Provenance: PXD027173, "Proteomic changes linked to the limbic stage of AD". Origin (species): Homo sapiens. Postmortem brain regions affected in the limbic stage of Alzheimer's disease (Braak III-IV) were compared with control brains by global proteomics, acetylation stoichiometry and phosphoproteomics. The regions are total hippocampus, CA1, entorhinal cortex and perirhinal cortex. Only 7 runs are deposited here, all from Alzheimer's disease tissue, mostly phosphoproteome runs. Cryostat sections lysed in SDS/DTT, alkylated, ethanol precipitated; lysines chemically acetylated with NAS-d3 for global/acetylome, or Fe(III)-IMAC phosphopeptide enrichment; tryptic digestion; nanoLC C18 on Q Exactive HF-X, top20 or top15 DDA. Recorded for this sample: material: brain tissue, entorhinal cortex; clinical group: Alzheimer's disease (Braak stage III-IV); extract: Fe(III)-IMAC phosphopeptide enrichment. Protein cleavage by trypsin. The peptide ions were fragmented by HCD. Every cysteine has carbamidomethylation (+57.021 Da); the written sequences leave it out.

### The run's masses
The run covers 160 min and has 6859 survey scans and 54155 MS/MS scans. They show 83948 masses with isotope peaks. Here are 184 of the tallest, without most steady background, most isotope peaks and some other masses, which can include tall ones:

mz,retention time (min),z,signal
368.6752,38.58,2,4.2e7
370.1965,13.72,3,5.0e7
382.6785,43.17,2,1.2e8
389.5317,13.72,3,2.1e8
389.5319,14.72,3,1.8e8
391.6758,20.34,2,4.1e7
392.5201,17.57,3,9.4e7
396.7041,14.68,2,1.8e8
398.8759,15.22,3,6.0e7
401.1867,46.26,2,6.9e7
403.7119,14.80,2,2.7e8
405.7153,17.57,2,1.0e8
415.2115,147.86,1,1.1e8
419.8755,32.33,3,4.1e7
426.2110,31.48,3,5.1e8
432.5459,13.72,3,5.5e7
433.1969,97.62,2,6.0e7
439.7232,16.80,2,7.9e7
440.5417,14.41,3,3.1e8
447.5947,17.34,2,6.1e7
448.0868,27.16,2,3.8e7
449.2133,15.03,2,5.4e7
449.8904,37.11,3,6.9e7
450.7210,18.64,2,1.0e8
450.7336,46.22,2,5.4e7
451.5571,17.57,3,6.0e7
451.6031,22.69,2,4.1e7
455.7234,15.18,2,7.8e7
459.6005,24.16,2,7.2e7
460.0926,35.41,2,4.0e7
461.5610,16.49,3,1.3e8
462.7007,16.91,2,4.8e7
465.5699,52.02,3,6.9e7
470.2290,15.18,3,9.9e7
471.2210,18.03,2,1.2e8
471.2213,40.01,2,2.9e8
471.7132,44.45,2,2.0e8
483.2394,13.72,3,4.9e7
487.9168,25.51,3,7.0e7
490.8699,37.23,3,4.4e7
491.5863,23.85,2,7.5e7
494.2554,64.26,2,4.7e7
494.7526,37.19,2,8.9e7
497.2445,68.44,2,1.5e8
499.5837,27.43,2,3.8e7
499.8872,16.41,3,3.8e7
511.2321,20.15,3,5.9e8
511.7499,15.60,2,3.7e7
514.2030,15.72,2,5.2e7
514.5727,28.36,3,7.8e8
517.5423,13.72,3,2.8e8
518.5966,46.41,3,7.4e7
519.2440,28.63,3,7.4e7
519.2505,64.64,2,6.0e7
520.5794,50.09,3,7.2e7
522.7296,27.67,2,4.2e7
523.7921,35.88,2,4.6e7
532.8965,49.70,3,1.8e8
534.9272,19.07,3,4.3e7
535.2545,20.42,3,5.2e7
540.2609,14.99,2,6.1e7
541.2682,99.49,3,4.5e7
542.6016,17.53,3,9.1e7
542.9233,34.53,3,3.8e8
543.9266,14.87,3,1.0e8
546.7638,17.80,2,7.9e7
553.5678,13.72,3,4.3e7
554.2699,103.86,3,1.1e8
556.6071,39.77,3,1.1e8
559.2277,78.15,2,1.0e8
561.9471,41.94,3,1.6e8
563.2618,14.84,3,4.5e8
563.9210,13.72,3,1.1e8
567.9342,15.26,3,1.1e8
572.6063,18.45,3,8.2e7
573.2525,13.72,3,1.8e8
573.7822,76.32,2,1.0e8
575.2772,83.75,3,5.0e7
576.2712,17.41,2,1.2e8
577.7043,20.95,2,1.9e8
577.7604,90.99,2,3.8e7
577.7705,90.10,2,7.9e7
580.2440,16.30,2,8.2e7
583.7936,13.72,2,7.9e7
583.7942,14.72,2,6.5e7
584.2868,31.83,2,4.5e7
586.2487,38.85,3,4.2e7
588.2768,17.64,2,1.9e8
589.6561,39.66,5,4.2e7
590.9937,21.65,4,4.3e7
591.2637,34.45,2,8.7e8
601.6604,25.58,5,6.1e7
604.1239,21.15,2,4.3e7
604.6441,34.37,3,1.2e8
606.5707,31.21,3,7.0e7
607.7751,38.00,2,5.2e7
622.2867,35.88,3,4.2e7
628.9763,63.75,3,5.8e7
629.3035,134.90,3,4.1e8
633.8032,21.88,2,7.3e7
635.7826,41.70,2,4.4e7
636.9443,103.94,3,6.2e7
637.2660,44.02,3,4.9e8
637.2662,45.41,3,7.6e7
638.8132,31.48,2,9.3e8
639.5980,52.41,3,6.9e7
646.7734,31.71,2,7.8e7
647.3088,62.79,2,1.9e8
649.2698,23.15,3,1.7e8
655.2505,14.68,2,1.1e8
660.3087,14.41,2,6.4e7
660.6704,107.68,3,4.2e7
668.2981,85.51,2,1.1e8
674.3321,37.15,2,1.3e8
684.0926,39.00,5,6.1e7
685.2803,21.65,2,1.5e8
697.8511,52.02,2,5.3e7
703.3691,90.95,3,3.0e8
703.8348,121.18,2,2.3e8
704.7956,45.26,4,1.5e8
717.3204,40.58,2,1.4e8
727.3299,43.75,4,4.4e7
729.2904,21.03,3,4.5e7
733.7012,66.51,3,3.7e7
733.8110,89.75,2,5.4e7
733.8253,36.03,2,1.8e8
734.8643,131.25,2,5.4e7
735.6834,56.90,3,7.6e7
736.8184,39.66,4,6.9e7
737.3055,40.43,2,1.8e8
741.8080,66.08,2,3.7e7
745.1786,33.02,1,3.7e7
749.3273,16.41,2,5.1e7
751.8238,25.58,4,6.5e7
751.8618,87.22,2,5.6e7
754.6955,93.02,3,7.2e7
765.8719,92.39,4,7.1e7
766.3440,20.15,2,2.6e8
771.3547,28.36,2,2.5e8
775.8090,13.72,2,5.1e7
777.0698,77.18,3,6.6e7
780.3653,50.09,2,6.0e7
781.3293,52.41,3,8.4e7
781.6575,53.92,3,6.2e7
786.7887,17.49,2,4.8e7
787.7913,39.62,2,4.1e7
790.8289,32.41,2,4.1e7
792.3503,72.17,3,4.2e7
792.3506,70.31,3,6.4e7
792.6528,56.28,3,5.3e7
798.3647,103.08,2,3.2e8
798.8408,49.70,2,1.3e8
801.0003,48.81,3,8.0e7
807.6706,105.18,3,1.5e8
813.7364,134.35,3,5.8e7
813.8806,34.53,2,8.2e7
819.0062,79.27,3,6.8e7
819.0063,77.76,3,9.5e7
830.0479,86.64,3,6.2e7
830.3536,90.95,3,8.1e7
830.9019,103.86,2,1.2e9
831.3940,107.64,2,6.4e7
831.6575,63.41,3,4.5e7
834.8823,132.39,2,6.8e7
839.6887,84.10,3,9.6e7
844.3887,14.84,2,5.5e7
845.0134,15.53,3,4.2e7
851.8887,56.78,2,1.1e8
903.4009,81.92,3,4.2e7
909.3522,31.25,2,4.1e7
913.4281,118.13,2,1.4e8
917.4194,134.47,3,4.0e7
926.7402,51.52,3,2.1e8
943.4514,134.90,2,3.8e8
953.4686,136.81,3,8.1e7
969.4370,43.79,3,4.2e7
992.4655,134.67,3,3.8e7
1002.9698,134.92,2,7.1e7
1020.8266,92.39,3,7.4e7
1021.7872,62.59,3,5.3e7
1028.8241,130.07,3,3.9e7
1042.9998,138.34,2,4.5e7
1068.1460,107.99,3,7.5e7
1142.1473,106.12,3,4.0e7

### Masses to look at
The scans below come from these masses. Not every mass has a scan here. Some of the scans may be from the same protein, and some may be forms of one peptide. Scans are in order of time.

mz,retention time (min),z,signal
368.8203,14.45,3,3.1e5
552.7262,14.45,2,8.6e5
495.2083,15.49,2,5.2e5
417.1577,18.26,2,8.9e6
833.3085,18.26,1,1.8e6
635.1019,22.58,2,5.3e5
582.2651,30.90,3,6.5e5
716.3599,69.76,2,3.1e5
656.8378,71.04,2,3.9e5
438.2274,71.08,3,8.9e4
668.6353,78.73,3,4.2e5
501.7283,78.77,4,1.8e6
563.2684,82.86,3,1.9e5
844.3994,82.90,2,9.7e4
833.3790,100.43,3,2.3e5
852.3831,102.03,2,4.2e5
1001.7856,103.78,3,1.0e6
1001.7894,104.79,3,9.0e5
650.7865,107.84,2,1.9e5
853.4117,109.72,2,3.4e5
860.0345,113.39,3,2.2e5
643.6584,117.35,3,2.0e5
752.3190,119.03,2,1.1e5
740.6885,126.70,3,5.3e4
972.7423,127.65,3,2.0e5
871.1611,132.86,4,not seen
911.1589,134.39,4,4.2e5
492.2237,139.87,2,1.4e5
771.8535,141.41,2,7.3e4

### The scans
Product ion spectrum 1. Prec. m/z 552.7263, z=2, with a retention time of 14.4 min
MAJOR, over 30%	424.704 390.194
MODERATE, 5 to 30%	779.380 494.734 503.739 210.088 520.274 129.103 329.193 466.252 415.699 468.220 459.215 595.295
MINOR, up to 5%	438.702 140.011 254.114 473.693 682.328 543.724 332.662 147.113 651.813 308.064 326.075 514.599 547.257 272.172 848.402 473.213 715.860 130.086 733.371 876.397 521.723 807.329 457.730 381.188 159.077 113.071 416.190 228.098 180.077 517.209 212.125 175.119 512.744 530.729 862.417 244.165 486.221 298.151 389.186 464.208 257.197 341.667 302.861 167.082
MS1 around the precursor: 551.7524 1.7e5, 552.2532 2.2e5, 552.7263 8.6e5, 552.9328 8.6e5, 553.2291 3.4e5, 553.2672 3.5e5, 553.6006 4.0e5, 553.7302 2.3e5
Best candidate: ASS(ph)PSEHGPR
Posterior probability: 0.99
From: Three-prime repair exonuclease 1 (TREX1, Q9NSU2)
Labelled peaks: b2 159.08; y1 175.12; b3-H3PO4 228.10; y2 272.17; y5++ 298.15; b3-H2O 308.06; b3 326.08; y3 329.19; y6-H2O++ 332.66; y6++ 341.67; y7-H2O++ 381.19; y7++ 390.19; y8-H3PO4++ 424.70; y4 466.25; y9-H3PO4++ 468.22; y8++ 473.69; precursor-H3PO4++ 503.74; y9++ 517.21; precursor-H2O++ 543.72; y5 595.30; y6 682.33; y7 779.38; y8-H3PO4 848.40

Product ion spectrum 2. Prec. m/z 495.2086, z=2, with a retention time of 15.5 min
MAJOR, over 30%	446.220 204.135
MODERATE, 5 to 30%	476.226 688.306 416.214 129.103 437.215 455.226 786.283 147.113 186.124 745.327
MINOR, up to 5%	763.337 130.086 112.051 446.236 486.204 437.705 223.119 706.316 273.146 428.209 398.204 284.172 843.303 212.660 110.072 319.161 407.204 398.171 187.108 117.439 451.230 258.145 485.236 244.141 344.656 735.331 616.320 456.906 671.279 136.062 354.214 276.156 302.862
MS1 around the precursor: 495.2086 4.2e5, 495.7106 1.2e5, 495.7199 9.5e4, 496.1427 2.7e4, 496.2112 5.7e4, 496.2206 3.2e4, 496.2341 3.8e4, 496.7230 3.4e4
Best candidate: RSYS(ph)PDGK
Posterior probability: 0.99
From: Matrin-3 (MATR3, P43243)
Labelled peaks: y1-H2O 129.10; y1-NH3 130.09; y1 147.11; y2-H2O 186.12; y2-NH3 187.11; y2 204.14; b2 244.14; y3 319.16; b6-H3PO4++ 344.66; y4-H2O 398.20; b3 407.20; y4 416.21; precursor-H3PO4++ 446.22; b4-H3PO4 476.23; y5-H3PO4 485.24; precursor-H2O++ 486.20; b6-H3PO4 688.31; y7-H3PO4 735.33; b7-H3PO4 745.33; b6 786.28; b7 843.30

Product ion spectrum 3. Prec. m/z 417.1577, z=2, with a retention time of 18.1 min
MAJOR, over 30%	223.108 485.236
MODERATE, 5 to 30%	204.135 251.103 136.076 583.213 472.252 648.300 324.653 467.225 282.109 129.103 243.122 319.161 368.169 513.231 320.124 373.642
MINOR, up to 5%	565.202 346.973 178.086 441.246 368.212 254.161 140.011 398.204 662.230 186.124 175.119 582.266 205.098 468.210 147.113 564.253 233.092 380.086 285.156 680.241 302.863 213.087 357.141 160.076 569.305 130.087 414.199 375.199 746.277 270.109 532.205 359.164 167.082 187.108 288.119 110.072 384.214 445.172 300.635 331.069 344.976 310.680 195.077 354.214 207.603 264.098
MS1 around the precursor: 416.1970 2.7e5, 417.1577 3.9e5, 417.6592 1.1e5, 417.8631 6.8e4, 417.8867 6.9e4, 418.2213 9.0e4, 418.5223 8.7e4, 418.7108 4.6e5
Relative to scan 2, this peptide measures about 156.10 Da lighter. Recurring here: scan 2's y1, y2 and y3. Moved by the same mass: scan 2's b3 to 251.10 (b2 here).
Best candidate: SYS(ph)PDGK
Posterior probability: 0.99
From: Matrin-3 (MATR3, P43243)
Labelled peaks: y1-H2O 129.10; y1-NH3 130.09; imm(Y) 136.08; y1 147.11; y2-H2O 186.12; y2-NH3 187.11; y2 204.14; internal-PD 213.09; a2 223.11; b2-H2O 233.09; y5-H3PO4++ 243.12; b2 251.10; internal-PDG 270.11; y3 319.16; b3-H3PO4 320.12; y6-H3PO4++ 324.65; internal-YS(ph) 331.07; precursor-H3PO4++ 368.17; y6++ 373.64; internal-S(ph)PD 380.09; y4-H2O 398.20; y5-H3PO4 485.24; b5-H3PO4 532.21; y5-H2O 565.20; y5 583.21; y6-H3PO4 648.30; y6 746.28

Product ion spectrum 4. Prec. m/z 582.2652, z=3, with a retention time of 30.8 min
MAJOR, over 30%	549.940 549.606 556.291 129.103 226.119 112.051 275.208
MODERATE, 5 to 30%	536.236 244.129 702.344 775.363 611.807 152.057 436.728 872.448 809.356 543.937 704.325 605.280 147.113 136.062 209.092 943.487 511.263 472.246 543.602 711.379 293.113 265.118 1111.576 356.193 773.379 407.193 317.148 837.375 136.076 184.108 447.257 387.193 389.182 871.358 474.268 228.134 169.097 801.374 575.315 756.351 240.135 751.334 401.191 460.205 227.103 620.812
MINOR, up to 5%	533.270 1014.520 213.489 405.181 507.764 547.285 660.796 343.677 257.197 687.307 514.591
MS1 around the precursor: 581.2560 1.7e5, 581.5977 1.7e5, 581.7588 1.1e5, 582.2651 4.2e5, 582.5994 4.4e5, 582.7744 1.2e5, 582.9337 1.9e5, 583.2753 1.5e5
Best candidate: DKYEPAAVS(ph)EQGDKK
Posterior probability: 0.99
From: Sodium/potassium-transporting ATPase subunit alpha-1 (ATP1A1, P05023)
Labelled peaks: y1-H2O 129.10; imm(Y) 136.08; y1 147.11; internal-PA 169.10; b2-H2O 226.12; b2-NH3 227.10; internal-PAA 240.14; b2 244.13; y2-H2O 257.20; internal-YE-CO 265.12; y2 275.21; internal-YE 293.11; b5++ 317.15; y6-H2O++ 343.68; y7-H3PO4++ 387.19; b3-H2O 389.18; b3 407.19; y8-H3PO4++ 436.73; y4 447.26; y9-H3PO4++ 472.25; y10-H3PO4++ 507.76; b4 536.24; precursor-H3PO4+++ 549.61; precursor-H3PO4+++ isotope 549.94; y11-H3PO4++ 556.29; y5 575.32; y11++ 605.28; y12-H3PO4++ 620.81; y12-H2O++ 660.80; y13-H3PO4++ 702.34; b6 704.33; y13++ 751.33; y7-H3PO4 773.38; b7 775.36; y7 871.36; y8-H3PO4 872.45; y9-H3PO4 943.49; y10-H3PO4 1014.52; y11-H3PO4 1111.58

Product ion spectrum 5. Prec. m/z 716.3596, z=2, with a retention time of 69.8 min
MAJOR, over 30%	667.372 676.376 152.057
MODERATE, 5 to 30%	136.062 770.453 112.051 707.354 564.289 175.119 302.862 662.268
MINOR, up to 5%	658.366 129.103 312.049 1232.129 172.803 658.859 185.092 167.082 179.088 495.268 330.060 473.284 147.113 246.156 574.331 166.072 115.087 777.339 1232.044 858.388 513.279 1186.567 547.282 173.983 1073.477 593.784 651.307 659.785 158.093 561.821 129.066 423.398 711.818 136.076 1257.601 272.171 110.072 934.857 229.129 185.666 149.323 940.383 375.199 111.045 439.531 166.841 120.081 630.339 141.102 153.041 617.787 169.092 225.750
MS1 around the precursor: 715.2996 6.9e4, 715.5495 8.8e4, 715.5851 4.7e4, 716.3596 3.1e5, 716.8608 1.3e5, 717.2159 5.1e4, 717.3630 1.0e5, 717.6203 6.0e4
Best candidate: (pyro)-QQVRS(ph)PVTNIAR
Posterior probability: 0.99
From: AP-2 complex subunit mu (AP2M1, Q96CW1)
Labelled peaks: y1-NH3 158.09; y1 175.12; y2-NH3 229.13; y2 246.16; y4 473.28; b4 495.27; y9++ 547.28; b5-H3PO4 564.29; y5 574.33; b10++ 593.78; b5 662.27; precursor-H3PO4++ 667.37; precursor-H2O++ 707.35; y7 770.45; b7 858.39; b9 1073.48; b10 1186.57; b11 1257.60

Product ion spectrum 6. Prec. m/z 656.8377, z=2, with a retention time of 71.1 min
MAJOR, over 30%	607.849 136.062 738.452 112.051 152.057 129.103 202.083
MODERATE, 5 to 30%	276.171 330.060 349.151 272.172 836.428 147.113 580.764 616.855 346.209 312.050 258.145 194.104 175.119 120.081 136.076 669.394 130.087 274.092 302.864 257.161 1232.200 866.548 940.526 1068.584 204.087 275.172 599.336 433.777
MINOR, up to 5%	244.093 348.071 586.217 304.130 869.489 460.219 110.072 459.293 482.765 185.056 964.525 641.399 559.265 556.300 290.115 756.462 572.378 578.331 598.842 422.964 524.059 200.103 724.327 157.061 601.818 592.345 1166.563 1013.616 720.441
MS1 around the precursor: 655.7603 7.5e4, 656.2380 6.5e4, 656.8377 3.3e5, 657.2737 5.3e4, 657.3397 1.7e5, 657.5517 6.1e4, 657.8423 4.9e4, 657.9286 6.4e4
Best candidate: SNFKPS(ph)LLAQK
Posterior probability: 0.99
From: AP-2 complex subunit mu (AP2M1, Q96CW1)
Labelled peaks: imm(F) 120.08; y1-H2O 129.10; y1-NH3 130.09; y1 147.11; b2-NH3 185.06; internal-AQ 200.10; b2 202.08; y2-H2O 257.16; y2-NH3 258.15; y2 275.17; internal-FK 276.17; y3 346.21; b3 349.15; y8-H3PO4++ 433.78; y4 459.29; b4-NH3 460.22; y8++ 482.77; y9++ 556.30; y5 572.38; precursor-H3PO4++ 607.85; y6-H3PO4 641.40; y7-H3PO4 738.45; y7 836.43; y8-H3PO4 866.55; b8-H3PO4 869.49; b9-H3PO4 940.53; y8 964.53; y9-H3PO4 1013.62; b10-H3PO4 1068.58; b10 1166.56

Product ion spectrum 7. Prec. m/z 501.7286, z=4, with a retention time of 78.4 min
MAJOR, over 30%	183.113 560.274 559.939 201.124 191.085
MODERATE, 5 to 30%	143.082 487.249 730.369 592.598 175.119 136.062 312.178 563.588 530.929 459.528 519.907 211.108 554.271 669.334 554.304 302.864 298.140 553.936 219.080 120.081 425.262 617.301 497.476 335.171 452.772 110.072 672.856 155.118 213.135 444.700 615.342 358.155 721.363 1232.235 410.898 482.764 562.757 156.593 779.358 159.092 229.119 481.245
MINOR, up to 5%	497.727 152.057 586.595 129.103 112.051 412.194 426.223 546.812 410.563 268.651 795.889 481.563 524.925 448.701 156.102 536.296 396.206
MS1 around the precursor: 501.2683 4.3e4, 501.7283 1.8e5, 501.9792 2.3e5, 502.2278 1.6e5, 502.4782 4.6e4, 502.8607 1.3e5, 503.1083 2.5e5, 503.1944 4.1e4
Best candidate: EVSMDDHKLS(ph)LDELHR
Posterior probability: 0.99
From: Sodium/potassium-transporting ATPase subunit alpha-1 (ATP1A1, P05023)
Labelled peaks: imm(H) 110.07; y2++ 156.59; y1 175.12; a2 201.12; b2-H2O 211.11; y3++ 213.14; b2 229.12; y4-H2O++ 268.65; b3-H2O 298.14; y2 312.18; y5++ 335.17; y3 425.26; y7-H3PO4++ 426.22; y14++++ 444.70; y11+++ 481.56; y8-H3PO4++ 482.76; precursor-NH3++++ 497.48; precursor-NH3++++ isotope 497.73; y12+++ 519.91; y4-H2O 536.30; y9-H3PO4++ 546.81; y4 554.30; b10-H3PO4++ 562.76; y13+++ 563.59; y14+++ 592.60; y10-H3PO4++ 615.34; y5 669.33; y11-H3PO4++ 672.86; y12-H3PO4++ 730.37; y12++ 779.36; y13-H3PO4++ 795.89

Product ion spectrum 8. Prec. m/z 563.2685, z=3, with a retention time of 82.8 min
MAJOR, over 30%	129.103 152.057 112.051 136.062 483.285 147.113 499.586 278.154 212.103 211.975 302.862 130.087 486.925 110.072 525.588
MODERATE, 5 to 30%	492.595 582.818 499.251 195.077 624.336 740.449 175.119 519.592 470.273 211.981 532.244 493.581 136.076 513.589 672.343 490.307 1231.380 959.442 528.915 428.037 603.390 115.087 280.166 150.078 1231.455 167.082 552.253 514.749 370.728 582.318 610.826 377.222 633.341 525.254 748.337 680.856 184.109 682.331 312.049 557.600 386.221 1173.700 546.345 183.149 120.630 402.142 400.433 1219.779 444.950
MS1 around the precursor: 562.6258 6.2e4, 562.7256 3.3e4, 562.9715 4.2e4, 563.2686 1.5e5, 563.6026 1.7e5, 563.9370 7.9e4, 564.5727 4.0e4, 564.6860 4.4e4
Best candidate: NPNTS(ph)EPQHLLVMK
Posterior probability: 0.95
From: Sodium/potassium-transporting ATPase subunit alpha-1 (ATP1A1, P05023)
Labelled peaks: imm(H) 110.07; y1-H2O 129.10; y1-NH3 130.09; y1 147.11; a2 184.11; b2-NH3 195.08; b2 212.10; y2 278.15; y6++ 370.73; y3 377.22; y8++ 483.29; y4 490.31; y13+++ 525.25; y10-H3PO4++ 582.32; y5 603.39; y6 740.45

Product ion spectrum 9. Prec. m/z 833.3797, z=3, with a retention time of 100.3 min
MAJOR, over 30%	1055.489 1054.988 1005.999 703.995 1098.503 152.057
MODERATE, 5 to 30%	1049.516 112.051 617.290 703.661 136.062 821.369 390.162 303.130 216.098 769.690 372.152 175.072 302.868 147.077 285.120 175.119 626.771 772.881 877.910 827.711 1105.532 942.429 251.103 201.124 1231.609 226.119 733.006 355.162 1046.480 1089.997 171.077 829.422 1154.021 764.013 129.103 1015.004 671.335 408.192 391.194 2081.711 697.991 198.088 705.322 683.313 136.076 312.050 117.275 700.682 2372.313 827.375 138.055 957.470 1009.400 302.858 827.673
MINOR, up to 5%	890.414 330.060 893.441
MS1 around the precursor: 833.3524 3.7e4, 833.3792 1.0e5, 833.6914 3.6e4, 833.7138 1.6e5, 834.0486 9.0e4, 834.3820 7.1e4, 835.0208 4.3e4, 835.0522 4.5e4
Best candidate: SSQSPQELFEISRPQS(ph)PESER
Posterior probability: 0.98
From: Voltage-gated delayed rectifier potassium channel KCNH1 (KCNH1, O95259)
Labelled peaks: a2 147.08; b2 175.07; y1 175.12; internal-SQ-H2O 198.09; internal-IS 201.12; internal-SQ 216.10; internal-PQ 226.12; b3-H2O 285.12; b3 303.13; internal-PQE 355.16; b4-H2O 372.15; b4 390.16; y3 391.19; y5 617.29; y10++ 626.77; y11++ 683.31; y13++ 821.37; precursor-H2O+++ 827.38; precursor-NH3+++ 827.71; y14++ 877.91; y15-H3PO4++ 893.44; y15++ 942.43; y16-H3PO4++ 957.47; y17-H3PO4++ 1006.00; y8 1009.40; y17-NH3++ 1046.48; y18-H3PO4++ 1049.52; y17++ 1054.99; y17++ isotope 1055.49; y18-NH3++ 1090.00; y18++ 1098.50; y19-NH3++ 1154.02

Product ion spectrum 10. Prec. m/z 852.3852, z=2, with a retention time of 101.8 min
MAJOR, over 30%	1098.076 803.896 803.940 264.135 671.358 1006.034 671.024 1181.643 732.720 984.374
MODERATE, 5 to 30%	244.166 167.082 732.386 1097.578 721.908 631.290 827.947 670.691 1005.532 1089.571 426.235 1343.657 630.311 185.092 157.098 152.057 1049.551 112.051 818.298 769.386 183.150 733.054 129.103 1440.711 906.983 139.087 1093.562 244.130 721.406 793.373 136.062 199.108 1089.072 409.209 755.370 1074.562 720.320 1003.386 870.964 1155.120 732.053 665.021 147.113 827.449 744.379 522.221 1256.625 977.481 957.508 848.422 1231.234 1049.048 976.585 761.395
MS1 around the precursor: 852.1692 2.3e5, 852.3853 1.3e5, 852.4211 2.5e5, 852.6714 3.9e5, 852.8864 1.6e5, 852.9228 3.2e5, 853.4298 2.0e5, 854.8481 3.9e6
Best candidate: SPPSYS(ph)VLYPSSDPK
Posterior probability: 0.55
Other candidates: S(ph)PPSYSVLYPSSDPK (prob. 0.25); SPPS(ph)YSVLYPSSDPK (prob. 0.20)
The site of the modification is ambiguous.
From: Synaptopodin (SYNPO, Q8N3V7)
Labelled peaks for the leading candidate: y1-H2O 129.10; y1 147.11; a2 157.10; b2-H2O 167.08; b2 185.09; y2 244.17; b3-H2O 264.14; y6 630.31; y7 793.37; y9 1005.53

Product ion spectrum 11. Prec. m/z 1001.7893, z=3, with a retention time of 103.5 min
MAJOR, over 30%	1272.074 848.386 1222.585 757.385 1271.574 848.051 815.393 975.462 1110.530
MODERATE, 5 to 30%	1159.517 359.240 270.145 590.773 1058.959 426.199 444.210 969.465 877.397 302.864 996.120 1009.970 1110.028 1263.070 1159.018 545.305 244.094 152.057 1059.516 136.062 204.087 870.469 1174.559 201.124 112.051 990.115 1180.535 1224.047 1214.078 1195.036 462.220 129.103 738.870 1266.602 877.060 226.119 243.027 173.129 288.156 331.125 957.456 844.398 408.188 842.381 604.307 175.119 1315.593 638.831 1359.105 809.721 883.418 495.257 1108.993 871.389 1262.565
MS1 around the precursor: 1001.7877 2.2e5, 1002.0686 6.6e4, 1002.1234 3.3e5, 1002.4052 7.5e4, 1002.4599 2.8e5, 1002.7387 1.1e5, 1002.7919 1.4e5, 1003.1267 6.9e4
Best candidate: LSSSSPGATVS(ph)PSSSDAEYDKLPDADLAR
Posterior probability: 0.98
From: Isoform 2 of Nuclear receptor coactivator 7 (NCOA7, Q8NI08-2) (or a close relative)
Labelled peaks: a2 173.13; y1 175.12; b2 201.12; internal-PGA 226.12; b3-H2O 270.15; b3 288.16; y3 359.24; b5-H2O 444.21; b5 462.22; y5 545.31; y11++ 638.83; y13++ 738.87; y7 757.39; y8 870.47; y16++ 883.42; y18++ 975.46; precursor-NH3+++ 996.12; y19-H3PO4++ 1009.97; y19++ 1058.96; y21-H3PO4++ 1110.03; y21-H3PO4++ isotope 1110.53; y21++ 1159.02; y21++ isotope 1159.52; y24-H3PO4++ 1222.59; y24-H2O++ 1262.57; y24-NH3++ 1263.07; y24++ 1271.57; y24++ isotope 1272.07

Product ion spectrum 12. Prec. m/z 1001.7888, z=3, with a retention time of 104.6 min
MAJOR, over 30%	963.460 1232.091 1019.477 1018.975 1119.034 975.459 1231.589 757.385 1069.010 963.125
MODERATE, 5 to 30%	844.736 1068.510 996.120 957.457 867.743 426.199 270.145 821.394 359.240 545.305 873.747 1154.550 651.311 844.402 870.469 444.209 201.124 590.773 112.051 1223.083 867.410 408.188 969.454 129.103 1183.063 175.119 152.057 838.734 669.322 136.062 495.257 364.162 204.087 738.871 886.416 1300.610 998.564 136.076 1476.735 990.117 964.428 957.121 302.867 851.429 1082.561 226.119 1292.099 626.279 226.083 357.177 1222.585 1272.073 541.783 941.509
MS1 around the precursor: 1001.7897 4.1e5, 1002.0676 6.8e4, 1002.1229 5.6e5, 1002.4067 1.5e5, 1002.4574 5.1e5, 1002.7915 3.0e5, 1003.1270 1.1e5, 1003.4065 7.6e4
The same precursor as scan 11. A modification may sit on another residue here, which would move the fragments between the two sites. Recurring here: scan 11's b2, y1, y3, y5, y7, y8, y13++ and y18++.
Best candidate: LSSSS(ph)PGATVSPSSSDAEYDKLPDADLAR
Posterior probability: 0.50
Other candidates: LSS(ph)SSPGATVSPSSSDAEYDKLPDADLAR (prob. 0.30); LSSS(ph)SPGATVSPSSSDAEYDKLPDADLAR (prob. 0.10)
The site of the modification is ambiguous.
From: Isoform 2 of Nuclear receptor coactivator 7 (NCOA7, Q8NI08-2) (or a close relative)
Labelled peaks for the leading candidate: imm(Y) 136.08; y1 175.12; b2 201.12; internal-PGA 226.12; b3-H2O 270.15; b4-H2O 357.18; y3 359.24; b5-H3PO4 444.21; y5 545.31; b8-H3PO4 669.32; y13++ 738.87; y7 757.39; y8 870.47; y18++ 975.46; precursor-NH3+++ 996.12; y9 998.56; y19++ 1018.98; y19++ isotope 1019.48; y20++ 1068.51; y20++ isotope 1069.01; y21++ 1119.03; y22++ 1154.55; y23++ 1183.06; y24-H2O++ 1222.59; y24-NH3++ 1223.08; y24++ 1231.59; y24++ isotope 1232.09; y13 1476.74

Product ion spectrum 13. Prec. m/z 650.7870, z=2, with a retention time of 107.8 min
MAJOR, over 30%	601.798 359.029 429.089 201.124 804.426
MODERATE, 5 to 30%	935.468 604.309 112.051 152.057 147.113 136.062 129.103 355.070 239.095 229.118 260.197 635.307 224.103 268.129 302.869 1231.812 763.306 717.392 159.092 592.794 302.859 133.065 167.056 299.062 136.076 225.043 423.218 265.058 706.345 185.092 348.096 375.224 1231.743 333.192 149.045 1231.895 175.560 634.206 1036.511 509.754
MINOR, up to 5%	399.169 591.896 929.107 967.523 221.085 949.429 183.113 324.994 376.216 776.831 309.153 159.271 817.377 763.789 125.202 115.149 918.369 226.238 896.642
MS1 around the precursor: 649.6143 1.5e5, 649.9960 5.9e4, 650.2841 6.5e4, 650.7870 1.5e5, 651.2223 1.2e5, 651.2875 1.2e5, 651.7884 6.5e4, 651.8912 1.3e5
Best candidate: S(ph)PTMSLPSSWK
Posterior probability: 0.95
From: Synaptopodin (SYNPO, Q8N3V7)
Labelled peaks: y1-H2O 129.10; y1 147.11; imm(W) 159.09; b2 265.06; b3-H3PO4 268.13; y2 333.19; b3-H2O 348.10; b4-H3PO4 399.17; y9-H2O++ 509.75; precursor-H3PO4++ 601.80; y5 604.31; y6 717.39; y7 804.43; y8 935.47; y9 1036.51

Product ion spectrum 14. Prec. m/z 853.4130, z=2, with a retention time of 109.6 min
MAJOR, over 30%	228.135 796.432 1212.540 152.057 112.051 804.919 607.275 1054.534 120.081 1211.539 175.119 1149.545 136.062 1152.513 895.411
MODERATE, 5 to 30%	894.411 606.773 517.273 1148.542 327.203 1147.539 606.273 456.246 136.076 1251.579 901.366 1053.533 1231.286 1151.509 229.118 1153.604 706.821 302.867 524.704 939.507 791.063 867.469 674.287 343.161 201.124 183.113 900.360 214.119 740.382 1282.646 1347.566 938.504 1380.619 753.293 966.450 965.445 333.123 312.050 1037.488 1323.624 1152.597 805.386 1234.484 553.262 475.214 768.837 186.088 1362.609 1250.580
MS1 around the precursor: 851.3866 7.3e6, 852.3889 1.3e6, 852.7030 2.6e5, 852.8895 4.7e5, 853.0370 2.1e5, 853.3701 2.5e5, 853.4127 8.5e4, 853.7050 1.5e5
Best candidate: LNVEVDAAPT(ph)VDLNR
Posterior probability: 0.99
From: Keratin, type I cuticular Ha1 (KRT31, Q15323) (or a close relative), a common contaminant
Labelled peaks: y1 175.12; b2 228.14; b3 327.20; internal-NVE 343.16; b4 456.25; y4 517.27; y7-H3PO4 796.43; y8-H3PO4 867.47; y7 894.41; y7 isotope 895.41; y9-H3PO4 938.50; y8 965.45; y8 isotope 966.45; y10-H3PO4 1053.53; y10 1151.51; y11-H3PO4 1152.60; y11 1250.58

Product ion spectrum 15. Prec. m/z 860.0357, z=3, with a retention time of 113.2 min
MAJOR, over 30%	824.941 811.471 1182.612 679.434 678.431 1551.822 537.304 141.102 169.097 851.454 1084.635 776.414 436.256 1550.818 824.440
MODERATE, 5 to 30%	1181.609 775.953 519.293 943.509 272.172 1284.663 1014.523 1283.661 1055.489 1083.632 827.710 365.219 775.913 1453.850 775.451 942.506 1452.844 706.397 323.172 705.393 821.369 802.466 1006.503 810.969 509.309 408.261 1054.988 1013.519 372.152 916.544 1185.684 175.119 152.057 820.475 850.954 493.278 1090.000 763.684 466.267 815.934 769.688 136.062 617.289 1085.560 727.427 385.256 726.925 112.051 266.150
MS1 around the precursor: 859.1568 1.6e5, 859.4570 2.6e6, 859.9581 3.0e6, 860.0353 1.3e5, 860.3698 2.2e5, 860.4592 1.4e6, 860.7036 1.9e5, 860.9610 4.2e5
Best candidate: SSQS(ph)PQELFEISRPQS(ph)PESER
Posterior probability: 0.35
Other candidates: S(ph)SQSPQELFEISRPQS(ph)PESER (prob. 0.10); SS(ph)QSPQELFEISRPQS(ph)PESER (prob. 0.05)
The site of the modification is ambiguous.
From: Voltage-gated delayed rectifier potassium channel KCNH1 (KCNH1, O95259), if the peptide is right
Labelled peaks for the leading candidate: y1 175.12; b4-H3PO4 372.15; y5 617.29; y13++ 821.37; y17++ 1054.99; y17++ isotope 1055.49

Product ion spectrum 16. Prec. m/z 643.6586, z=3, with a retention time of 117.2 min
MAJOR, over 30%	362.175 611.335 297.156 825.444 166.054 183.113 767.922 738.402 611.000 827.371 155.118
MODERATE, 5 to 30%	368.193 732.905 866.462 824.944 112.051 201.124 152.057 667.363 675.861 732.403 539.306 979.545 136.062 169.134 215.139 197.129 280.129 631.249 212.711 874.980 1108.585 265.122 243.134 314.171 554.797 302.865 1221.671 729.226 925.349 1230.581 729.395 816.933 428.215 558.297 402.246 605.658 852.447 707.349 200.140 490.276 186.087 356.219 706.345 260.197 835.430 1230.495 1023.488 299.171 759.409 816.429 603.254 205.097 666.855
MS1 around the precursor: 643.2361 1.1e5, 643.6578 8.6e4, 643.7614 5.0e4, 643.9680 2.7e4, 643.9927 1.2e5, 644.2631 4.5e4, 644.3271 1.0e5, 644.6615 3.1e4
Best candidate: T(ph)VNALEIELQAQHNLR
Posterior probability: 0.99
From: Keratin, type I cuticular Ha1 (KRT31, Q15323) (or a close relative), a common contaminant
Labelled peaks: b2-H3PO4 183.11; internal-NA 186.09; internal-LE-CO 215.14; internal-LE 243.13; b3-H3PO4 297.16; internal-NAL 299.17; internal-ALE 314.17; internal-LEI 356.22; b4-H3PO4 368.19; y3 402.25; internal-NALE 428.22; y8++ 490.28; y4 539.31; y9++ 554.80; precursor-H3PO4+++ 611.00; y10++ 611.34; y11-H2O++ 666.86; y5 667.36; y11++ 675.86; y12++ 732.40; y12++ isotope 732.91; y6 738.40; y13-NH3++ 759.41; y13++ 767.92; y14-NH3++ 816.43; y14-NH3++ isotope 816.93; y14++ 824.94; b8-H3PO4 852.45; y7 866.46; y8 979.55; y9 1108.59; y10 1221.67

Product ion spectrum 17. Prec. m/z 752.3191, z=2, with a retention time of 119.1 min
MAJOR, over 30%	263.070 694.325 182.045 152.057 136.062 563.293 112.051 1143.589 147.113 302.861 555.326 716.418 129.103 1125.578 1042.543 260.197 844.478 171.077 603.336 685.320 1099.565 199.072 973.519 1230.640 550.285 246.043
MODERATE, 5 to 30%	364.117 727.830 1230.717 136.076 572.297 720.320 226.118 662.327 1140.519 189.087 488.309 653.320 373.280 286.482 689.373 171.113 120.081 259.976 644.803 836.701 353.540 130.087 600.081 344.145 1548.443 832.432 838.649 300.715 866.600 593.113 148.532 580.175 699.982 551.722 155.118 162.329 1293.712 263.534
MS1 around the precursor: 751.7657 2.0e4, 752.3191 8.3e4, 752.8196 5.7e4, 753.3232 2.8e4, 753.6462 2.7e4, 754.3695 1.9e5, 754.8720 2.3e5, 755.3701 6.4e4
Best candidate: DM(ox)TS(ph)EQLDDILK
Posterior probability: 0.99
From: Sodium/potassium-transporting ATPase subunit alpha-1 (ATP1A1, P05023)
Labelled peaks: y1-H2O 129.10; y1-NH3 130.09; y1 147.11; b2-CH4SO 199.07; y2 260.20; b2 263.07; internal-LDD 344.15; b3 364.12; y3 373.28; y4 488.31; y10-H3PO4++ 572.30; y5 603.34; y6 716.42; precursor-CH4SO++ 720.32; y7 844.48; y8 973.52; y9-H3PO4 1042.54; y9 1140.52; y10-H3PO4 1143.59

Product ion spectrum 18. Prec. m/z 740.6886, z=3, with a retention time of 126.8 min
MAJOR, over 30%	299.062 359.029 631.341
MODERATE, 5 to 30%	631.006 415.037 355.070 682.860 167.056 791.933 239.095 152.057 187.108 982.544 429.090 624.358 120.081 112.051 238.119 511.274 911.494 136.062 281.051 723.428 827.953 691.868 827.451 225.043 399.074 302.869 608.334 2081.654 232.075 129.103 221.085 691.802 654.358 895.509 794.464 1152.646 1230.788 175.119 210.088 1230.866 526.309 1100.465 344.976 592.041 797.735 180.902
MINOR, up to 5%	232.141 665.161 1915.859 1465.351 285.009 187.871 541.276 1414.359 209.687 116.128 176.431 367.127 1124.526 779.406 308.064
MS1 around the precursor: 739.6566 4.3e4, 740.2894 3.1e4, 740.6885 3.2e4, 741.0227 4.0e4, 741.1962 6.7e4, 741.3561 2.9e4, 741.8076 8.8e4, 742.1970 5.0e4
Best candidate: ACS(ph)PAASEITGLSTAVLAAHGR
Posterior probability: 0.99
From: Three-prime repair exonuclease 1 (TREX1, Q9NSU2)
Labelled peaks: y1 175.12; b2 232.08; y2 232.14; b3 399.07; y5 511.27; y6 624.36; y7 723.43; y16++ 791.93; y8 794.46; y17++ 827.45; y17++ isotope 827.95; y9 895.51; y19++ 911.49; y10 982.54; y12 1152.65

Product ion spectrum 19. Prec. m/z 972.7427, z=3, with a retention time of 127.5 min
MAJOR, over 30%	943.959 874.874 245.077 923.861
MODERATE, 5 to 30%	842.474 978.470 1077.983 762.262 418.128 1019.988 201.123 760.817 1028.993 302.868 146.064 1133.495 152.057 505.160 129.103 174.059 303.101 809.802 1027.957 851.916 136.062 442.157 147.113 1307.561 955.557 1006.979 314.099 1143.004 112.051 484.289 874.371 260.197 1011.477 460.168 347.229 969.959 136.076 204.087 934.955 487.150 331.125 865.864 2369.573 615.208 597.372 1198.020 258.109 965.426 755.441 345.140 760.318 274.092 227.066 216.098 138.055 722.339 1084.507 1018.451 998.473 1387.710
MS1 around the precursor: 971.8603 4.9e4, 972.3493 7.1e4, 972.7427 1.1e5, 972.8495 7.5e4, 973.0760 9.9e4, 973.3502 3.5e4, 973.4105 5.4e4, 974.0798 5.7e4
Best candidate: (ac)-MEDSQETS(ph)PSSNNSSEELSSALHLSK
Posterior probability: 0.90
From: N-terminal EF-hand calcium-binding protein 1 (NECAB1, Q8N987)
Labelled peaks: y1-H2O 129.10; a1 146.06; y1 147.11; b1 174.06; internal-LS 201.12; internal-SQ 216.10; internal-ED-H2O 227.07; internal-ED 245.08; internal-QE 258.11; b2 303.10; internal-DSQ 331.13; internal-SQE 345.14; y3 347.23; b3 418.13; internal-EDSQ 460.17; y4 484.29; b4-H2O 487.15; b4 505.16; y5 597.37; b5-H2O 615.21; y7 755.44; b6 762.26; y8 842.47; y16++ 851.92; y18-H2O++ 934.96; y18++ 943.96; y9 955.56; y19-H3PO4++ 978.47; y19-H2O++ 1018.45; y20-H3PO4++ 1028.99; y20++ 1077.98; y21-H2O++ 1133.50; y22-NH3++ 1198.02; y24++ 1307.56; y13 1387.71

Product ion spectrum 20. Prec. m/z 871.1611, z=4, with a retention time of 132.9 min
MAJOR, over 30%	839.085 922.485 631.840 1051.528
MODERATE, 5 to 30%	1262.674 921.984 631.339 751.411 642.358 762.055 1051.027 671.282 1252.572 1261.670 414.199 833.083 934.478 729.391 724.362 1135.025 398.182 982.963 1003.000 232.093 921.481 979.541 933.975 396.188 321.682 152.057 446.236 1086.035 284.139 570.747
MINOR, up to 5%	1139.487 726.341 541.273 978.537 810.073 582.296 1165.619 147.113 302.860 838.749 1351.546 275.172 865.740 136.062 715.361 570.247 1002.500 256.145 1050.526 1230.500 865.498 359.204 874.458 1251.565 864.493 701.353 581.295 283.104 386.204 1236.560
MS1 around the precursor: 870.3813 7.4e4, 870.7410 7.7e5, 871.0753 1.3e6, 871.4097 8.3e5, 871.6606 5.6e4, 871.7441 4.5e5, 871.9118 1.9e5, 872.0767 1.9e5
Best candidate: SSPGLYTSPGQDSLQPTAVSPPY(ph)GGDISPVSPSR
Posterior probability: 0.35
Other candidates: SSPGLY(ph)TSPGQDSLQPTAVSPPYGGDISPVSPSR (prob. 0.15)
The site of the modification is ambiguous.
From: Synaptopodin (SYNPO, Q8N3V7), if the peptide is right
Labelled peaks for the leading candidate: y6++ 321.68; y3 359.20; y4 446.24; y6 642.36; y7 729.39

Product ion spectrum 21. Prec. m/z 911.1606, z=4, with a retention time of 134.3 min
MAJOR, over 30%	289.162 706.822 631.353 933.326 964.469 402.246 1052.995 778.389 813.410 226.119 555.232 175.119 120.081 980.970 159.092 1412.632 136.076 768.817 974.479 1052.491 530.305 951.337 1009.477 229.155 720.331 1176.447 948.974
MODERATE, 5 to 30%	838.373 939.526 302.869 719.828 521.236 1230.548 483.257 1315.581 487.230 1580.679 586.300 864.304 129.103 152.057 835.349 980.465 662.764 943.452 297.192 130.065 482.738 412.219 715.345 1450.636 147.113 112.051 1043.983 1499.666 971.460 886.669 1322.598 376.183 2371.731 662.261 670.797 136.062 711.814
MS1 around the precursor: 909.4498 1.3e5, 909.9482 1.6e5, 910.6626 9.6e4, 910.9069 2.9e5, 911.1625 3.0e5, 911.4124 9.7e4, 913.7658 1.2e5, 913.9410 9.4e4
Best candidate: HNSFS(ph)PNSPQFNVSGPGLLEEDNQWM(ox)TQINR at M+2
Posterior probability: 0.75
Other candidates: HNS(ph)FSPNSPQFNVSGPGLLEEDNQWM(ox)TQINR at M+2 (prob. 0.25)
The site of the modification is ambiguous.
From: N-terminal EF-hand calcium-binding protein 1 (NECAB1, Q8N987)
Labelled peaks for the leading candidate: imm(F) 120.08; imm(W) 159.09; y1 175.12; internal-PQ 226.12; y2 289.16; y3 402.25; y7++ 482.74; internal-PQFN 487.23; y4 530.31; b5-H3PO4 555.23; internal-PQFNV 586.30; y5 631.35; b11++ 662.26; b11++ isotope 662.76; b13-H3PO4++ 719.83; b13-H3PO4++ isotope 720.33; b13++ 768.82; y6 778.39; y13-NH3++ 838.37; b7 864.30; b8-H2O 933.33; b8 951.34; y7 964.47; y16-H2O++ 971.46; y16++ 980.47; y16++ isotope 980.97; y18-NH3++ 1043.98; y18++ 1052.49; y18++ isotope 1053.00; b10 1176.45; y11 1450.64

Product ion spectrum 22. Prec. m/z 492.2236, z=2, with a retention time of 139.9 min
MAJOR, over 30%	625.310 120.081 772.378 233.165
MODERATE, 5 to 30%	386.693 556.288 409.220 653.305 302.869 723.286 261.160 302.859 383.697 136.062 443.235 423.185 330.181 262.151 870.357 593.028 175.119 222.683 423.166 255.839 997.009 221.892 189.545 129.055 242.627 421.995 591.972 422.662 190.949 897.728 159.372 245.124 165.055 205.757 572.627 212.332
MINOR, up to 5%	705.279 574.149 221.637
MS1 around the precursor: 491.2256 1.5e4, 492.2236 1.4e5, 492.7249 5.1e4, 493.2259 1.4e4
Best candidate: LFS(ph)FFSR
Posterior probability: 0.99
From: RILP-like protein 1 (RILPL1, Q5EBL4)
Labelled peaks: imm(F) 120.08; y1 175.12; a2 233.17; y2-NH3 245.12; b2 261.16; y2 262.15; b3-H3PO4 330.18; y6-H3PO4++ 386.69; y3 409.22; precursor-H3PO4++ 443.24; y4 556.29; y5-H3PO4 625.31; y5-H2O 705.28; y5 723.29; y6-H3PO4 772.38; y6 870.36

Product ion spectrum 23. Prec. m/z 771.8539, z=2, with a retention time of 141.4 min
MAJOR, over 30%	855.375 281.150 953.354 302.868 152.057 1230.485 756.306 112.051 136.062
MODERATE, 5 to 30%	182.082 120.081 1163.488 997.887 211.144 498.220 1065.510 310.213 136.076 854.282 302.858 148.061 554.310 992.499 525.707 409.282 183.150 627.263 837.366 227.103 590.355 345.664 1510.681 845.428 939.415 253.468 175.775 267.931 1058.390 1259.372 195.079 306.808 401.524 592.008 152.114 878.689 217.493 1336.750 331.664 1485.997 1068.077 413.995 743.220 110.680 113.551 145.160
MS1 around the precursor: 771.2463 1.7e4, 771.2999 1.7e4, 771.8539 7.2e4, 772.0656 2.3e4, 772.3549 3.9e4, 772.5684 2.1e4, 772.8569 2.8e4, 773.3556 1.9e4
Best candidate: VAS(ph)EEEEVPLVVY
Posterior probability: 0.99
From: Synaptopodin (SYNPO, Q8N3V7)
Labelled peaks: imm(Y) 136.08; y1 182.08; y2 281.15; internal-VPL 310.21; internal-VPLV 409.28; b5-H3PO4 498.22; y5 590.36; b6-H3PO4 627.26; b7-H3PO4 756.31; b7 854.28; b8-H3PO4 855.38; b8 953.35; b10-H3PO4 1065.51; b10 1163.49

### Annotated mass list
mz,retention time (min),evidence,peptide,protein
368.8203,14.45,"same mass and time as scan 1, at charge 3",ASS(ph)PSEHGPR,TREX1
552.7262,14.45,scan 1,ASS(ph)PSEHGPR,TREX1
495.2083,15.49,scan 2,RSYS(ph)PDGK,MATR3
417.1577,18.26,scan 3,SYS(ph)PDGK,MATR3
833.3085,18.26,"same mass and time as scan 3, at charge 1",SYS(ph)PDGK,MATR3
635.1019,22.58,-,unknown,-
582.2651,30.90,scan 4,DKYEPAAVS(ph)EQGDKK,ATP1A1
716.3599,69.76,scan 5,(pyro)-QQVRS(ph)PVTNIAR,AP2M1
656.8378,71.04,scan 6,SNFKPS(ph)LLAQK,AP2M1
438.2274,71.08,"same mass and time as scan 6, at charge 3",SNFKPS(ph)LLAQK,AP2M1
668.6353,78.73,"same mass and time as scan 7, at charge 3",EVSMDDHKLS(ph)LDELHR,ATP1A1
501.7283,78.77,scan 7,EVSMDDHKLS(ph)LDELHR,ATP1A1
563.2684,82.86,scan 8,NPNTS(ph)EPQHLLVMK,ATP1A1
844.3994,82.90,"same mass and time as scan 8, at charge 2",NPNTS(ph)EPQHLLVMK,ATP1A1
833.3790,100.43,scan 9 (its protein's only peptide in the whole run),SSQSPQELFEISRPQS(ph)PESER,KCNH1 (rests on one peptide)
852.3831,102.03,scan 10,SPPSYS(ph)VLYPSSDPK (site uncertain),SYNPO
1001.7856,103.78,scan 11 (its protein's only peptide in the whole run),LSSSSPGATVS(ph)PSSSDAEYDKLPDADLAR,NCOA7 (or a close relative) (rests on one peptide)
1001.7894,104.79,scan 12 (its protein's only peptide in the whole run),LSSSS(ph)PGATVSPSSSDAEYDKLPDADLAR (site uncertain),NCOA7 (or a close relative) (rests on one peptide)
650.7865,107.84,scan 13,S(ph)PTMSLPSSWK,SYNPO
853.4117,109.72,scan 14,LNVEVDAAPT(ph)VDLNR,"KRT31 (or a close relative), a contaminant"
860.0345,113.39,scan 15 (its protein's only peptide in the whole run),SSQS(ph)PQELFEISRPQS(ph)PESER (only a guess),"KCNH1, if the peptide is right (rests on one peptide)"
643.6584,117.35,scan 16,T(ph)VNALEIELQAQHNLR,"KRT31 (or a close relative), a contaminant"
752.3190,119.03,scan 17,DM(ox)TS(ph)EQLDDILK,ATP1A1
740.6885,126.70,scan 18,ACS(ph)PAASEITGLSTAVLAAHGR,TREX1
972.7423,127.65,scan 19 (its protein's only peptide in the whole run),(ac)-MEDSQETS(ph)PSSNNSSEELSSALHLSK,NECAB1 (rests on one peptide)
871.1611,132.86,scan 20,SSPGLYTSPGQDSLQPTAVSPPY(ph)GGDISPVSPSR (only a guess),"SYNPO, if the peptide is right"
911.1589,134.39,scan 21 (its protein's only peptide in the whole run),HNSFS(ph)PNSPQFNVSGPGLLEEDNQWM(ox)TQINR at M+2 (site uncertain),NECAB1 (rests on one peptide)
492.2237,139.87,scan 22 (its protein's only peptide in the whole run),LFS(ph)FFSR,RILPL1 (rests on one peptide)
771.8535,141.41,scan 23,VAS(ph)EEEEVPLVVY,SYNPO

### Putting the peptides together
- Scans 1 and 18: 2 peptides of Three-prime repair exonuclease 1 (TREX1, Q9NSU2). These scans cover residues 76-97 and 165-174 of its 314 residues.
- Scans 2 and 3: 2 peptides of Matrin-3 (MATR3, P43243). These scans cover residues 595-602 of its 847 residues.
- Scans 4, 7, 8 and 17: 4 peptides of Sodium/potassium-transporting ATPase subunit alpha-1 (ATP1A1, P05023). These scans cover residues 8-22, 38-53, 495-508 and 672-683 of its 1023 residues.
- Scans 5 and 6: 2 peptides of AP-2 complex subunit mu (AP2M1, Q96CW1). These scans cover residues 41-52 and 309-319 of its 435 residues.
- Scans 10, 13 and 23: 3 peptides of Synaptopodin (SYNPO, Q8N3V7). These scans cover residues 261-273, 580-594 and 754-764 of its 929 residues. Scan 20 may belong here too.
- Scans 14 and 16: 2 peptides of Keratin, type I cuticular Ha1 (KRT31, Q15323), a common contaminant. These scans cover residues 209-223 and 278-293 of its 416 residues. 1 of the peptides could also come from a close relative.
- Scans 19 and 21: 2 peptides of N-terminal EF-hand calcium-binding protein 1 (NECAB1, Q8N987). These scans cover residues 1-26 and 190-220 of its 351 residues.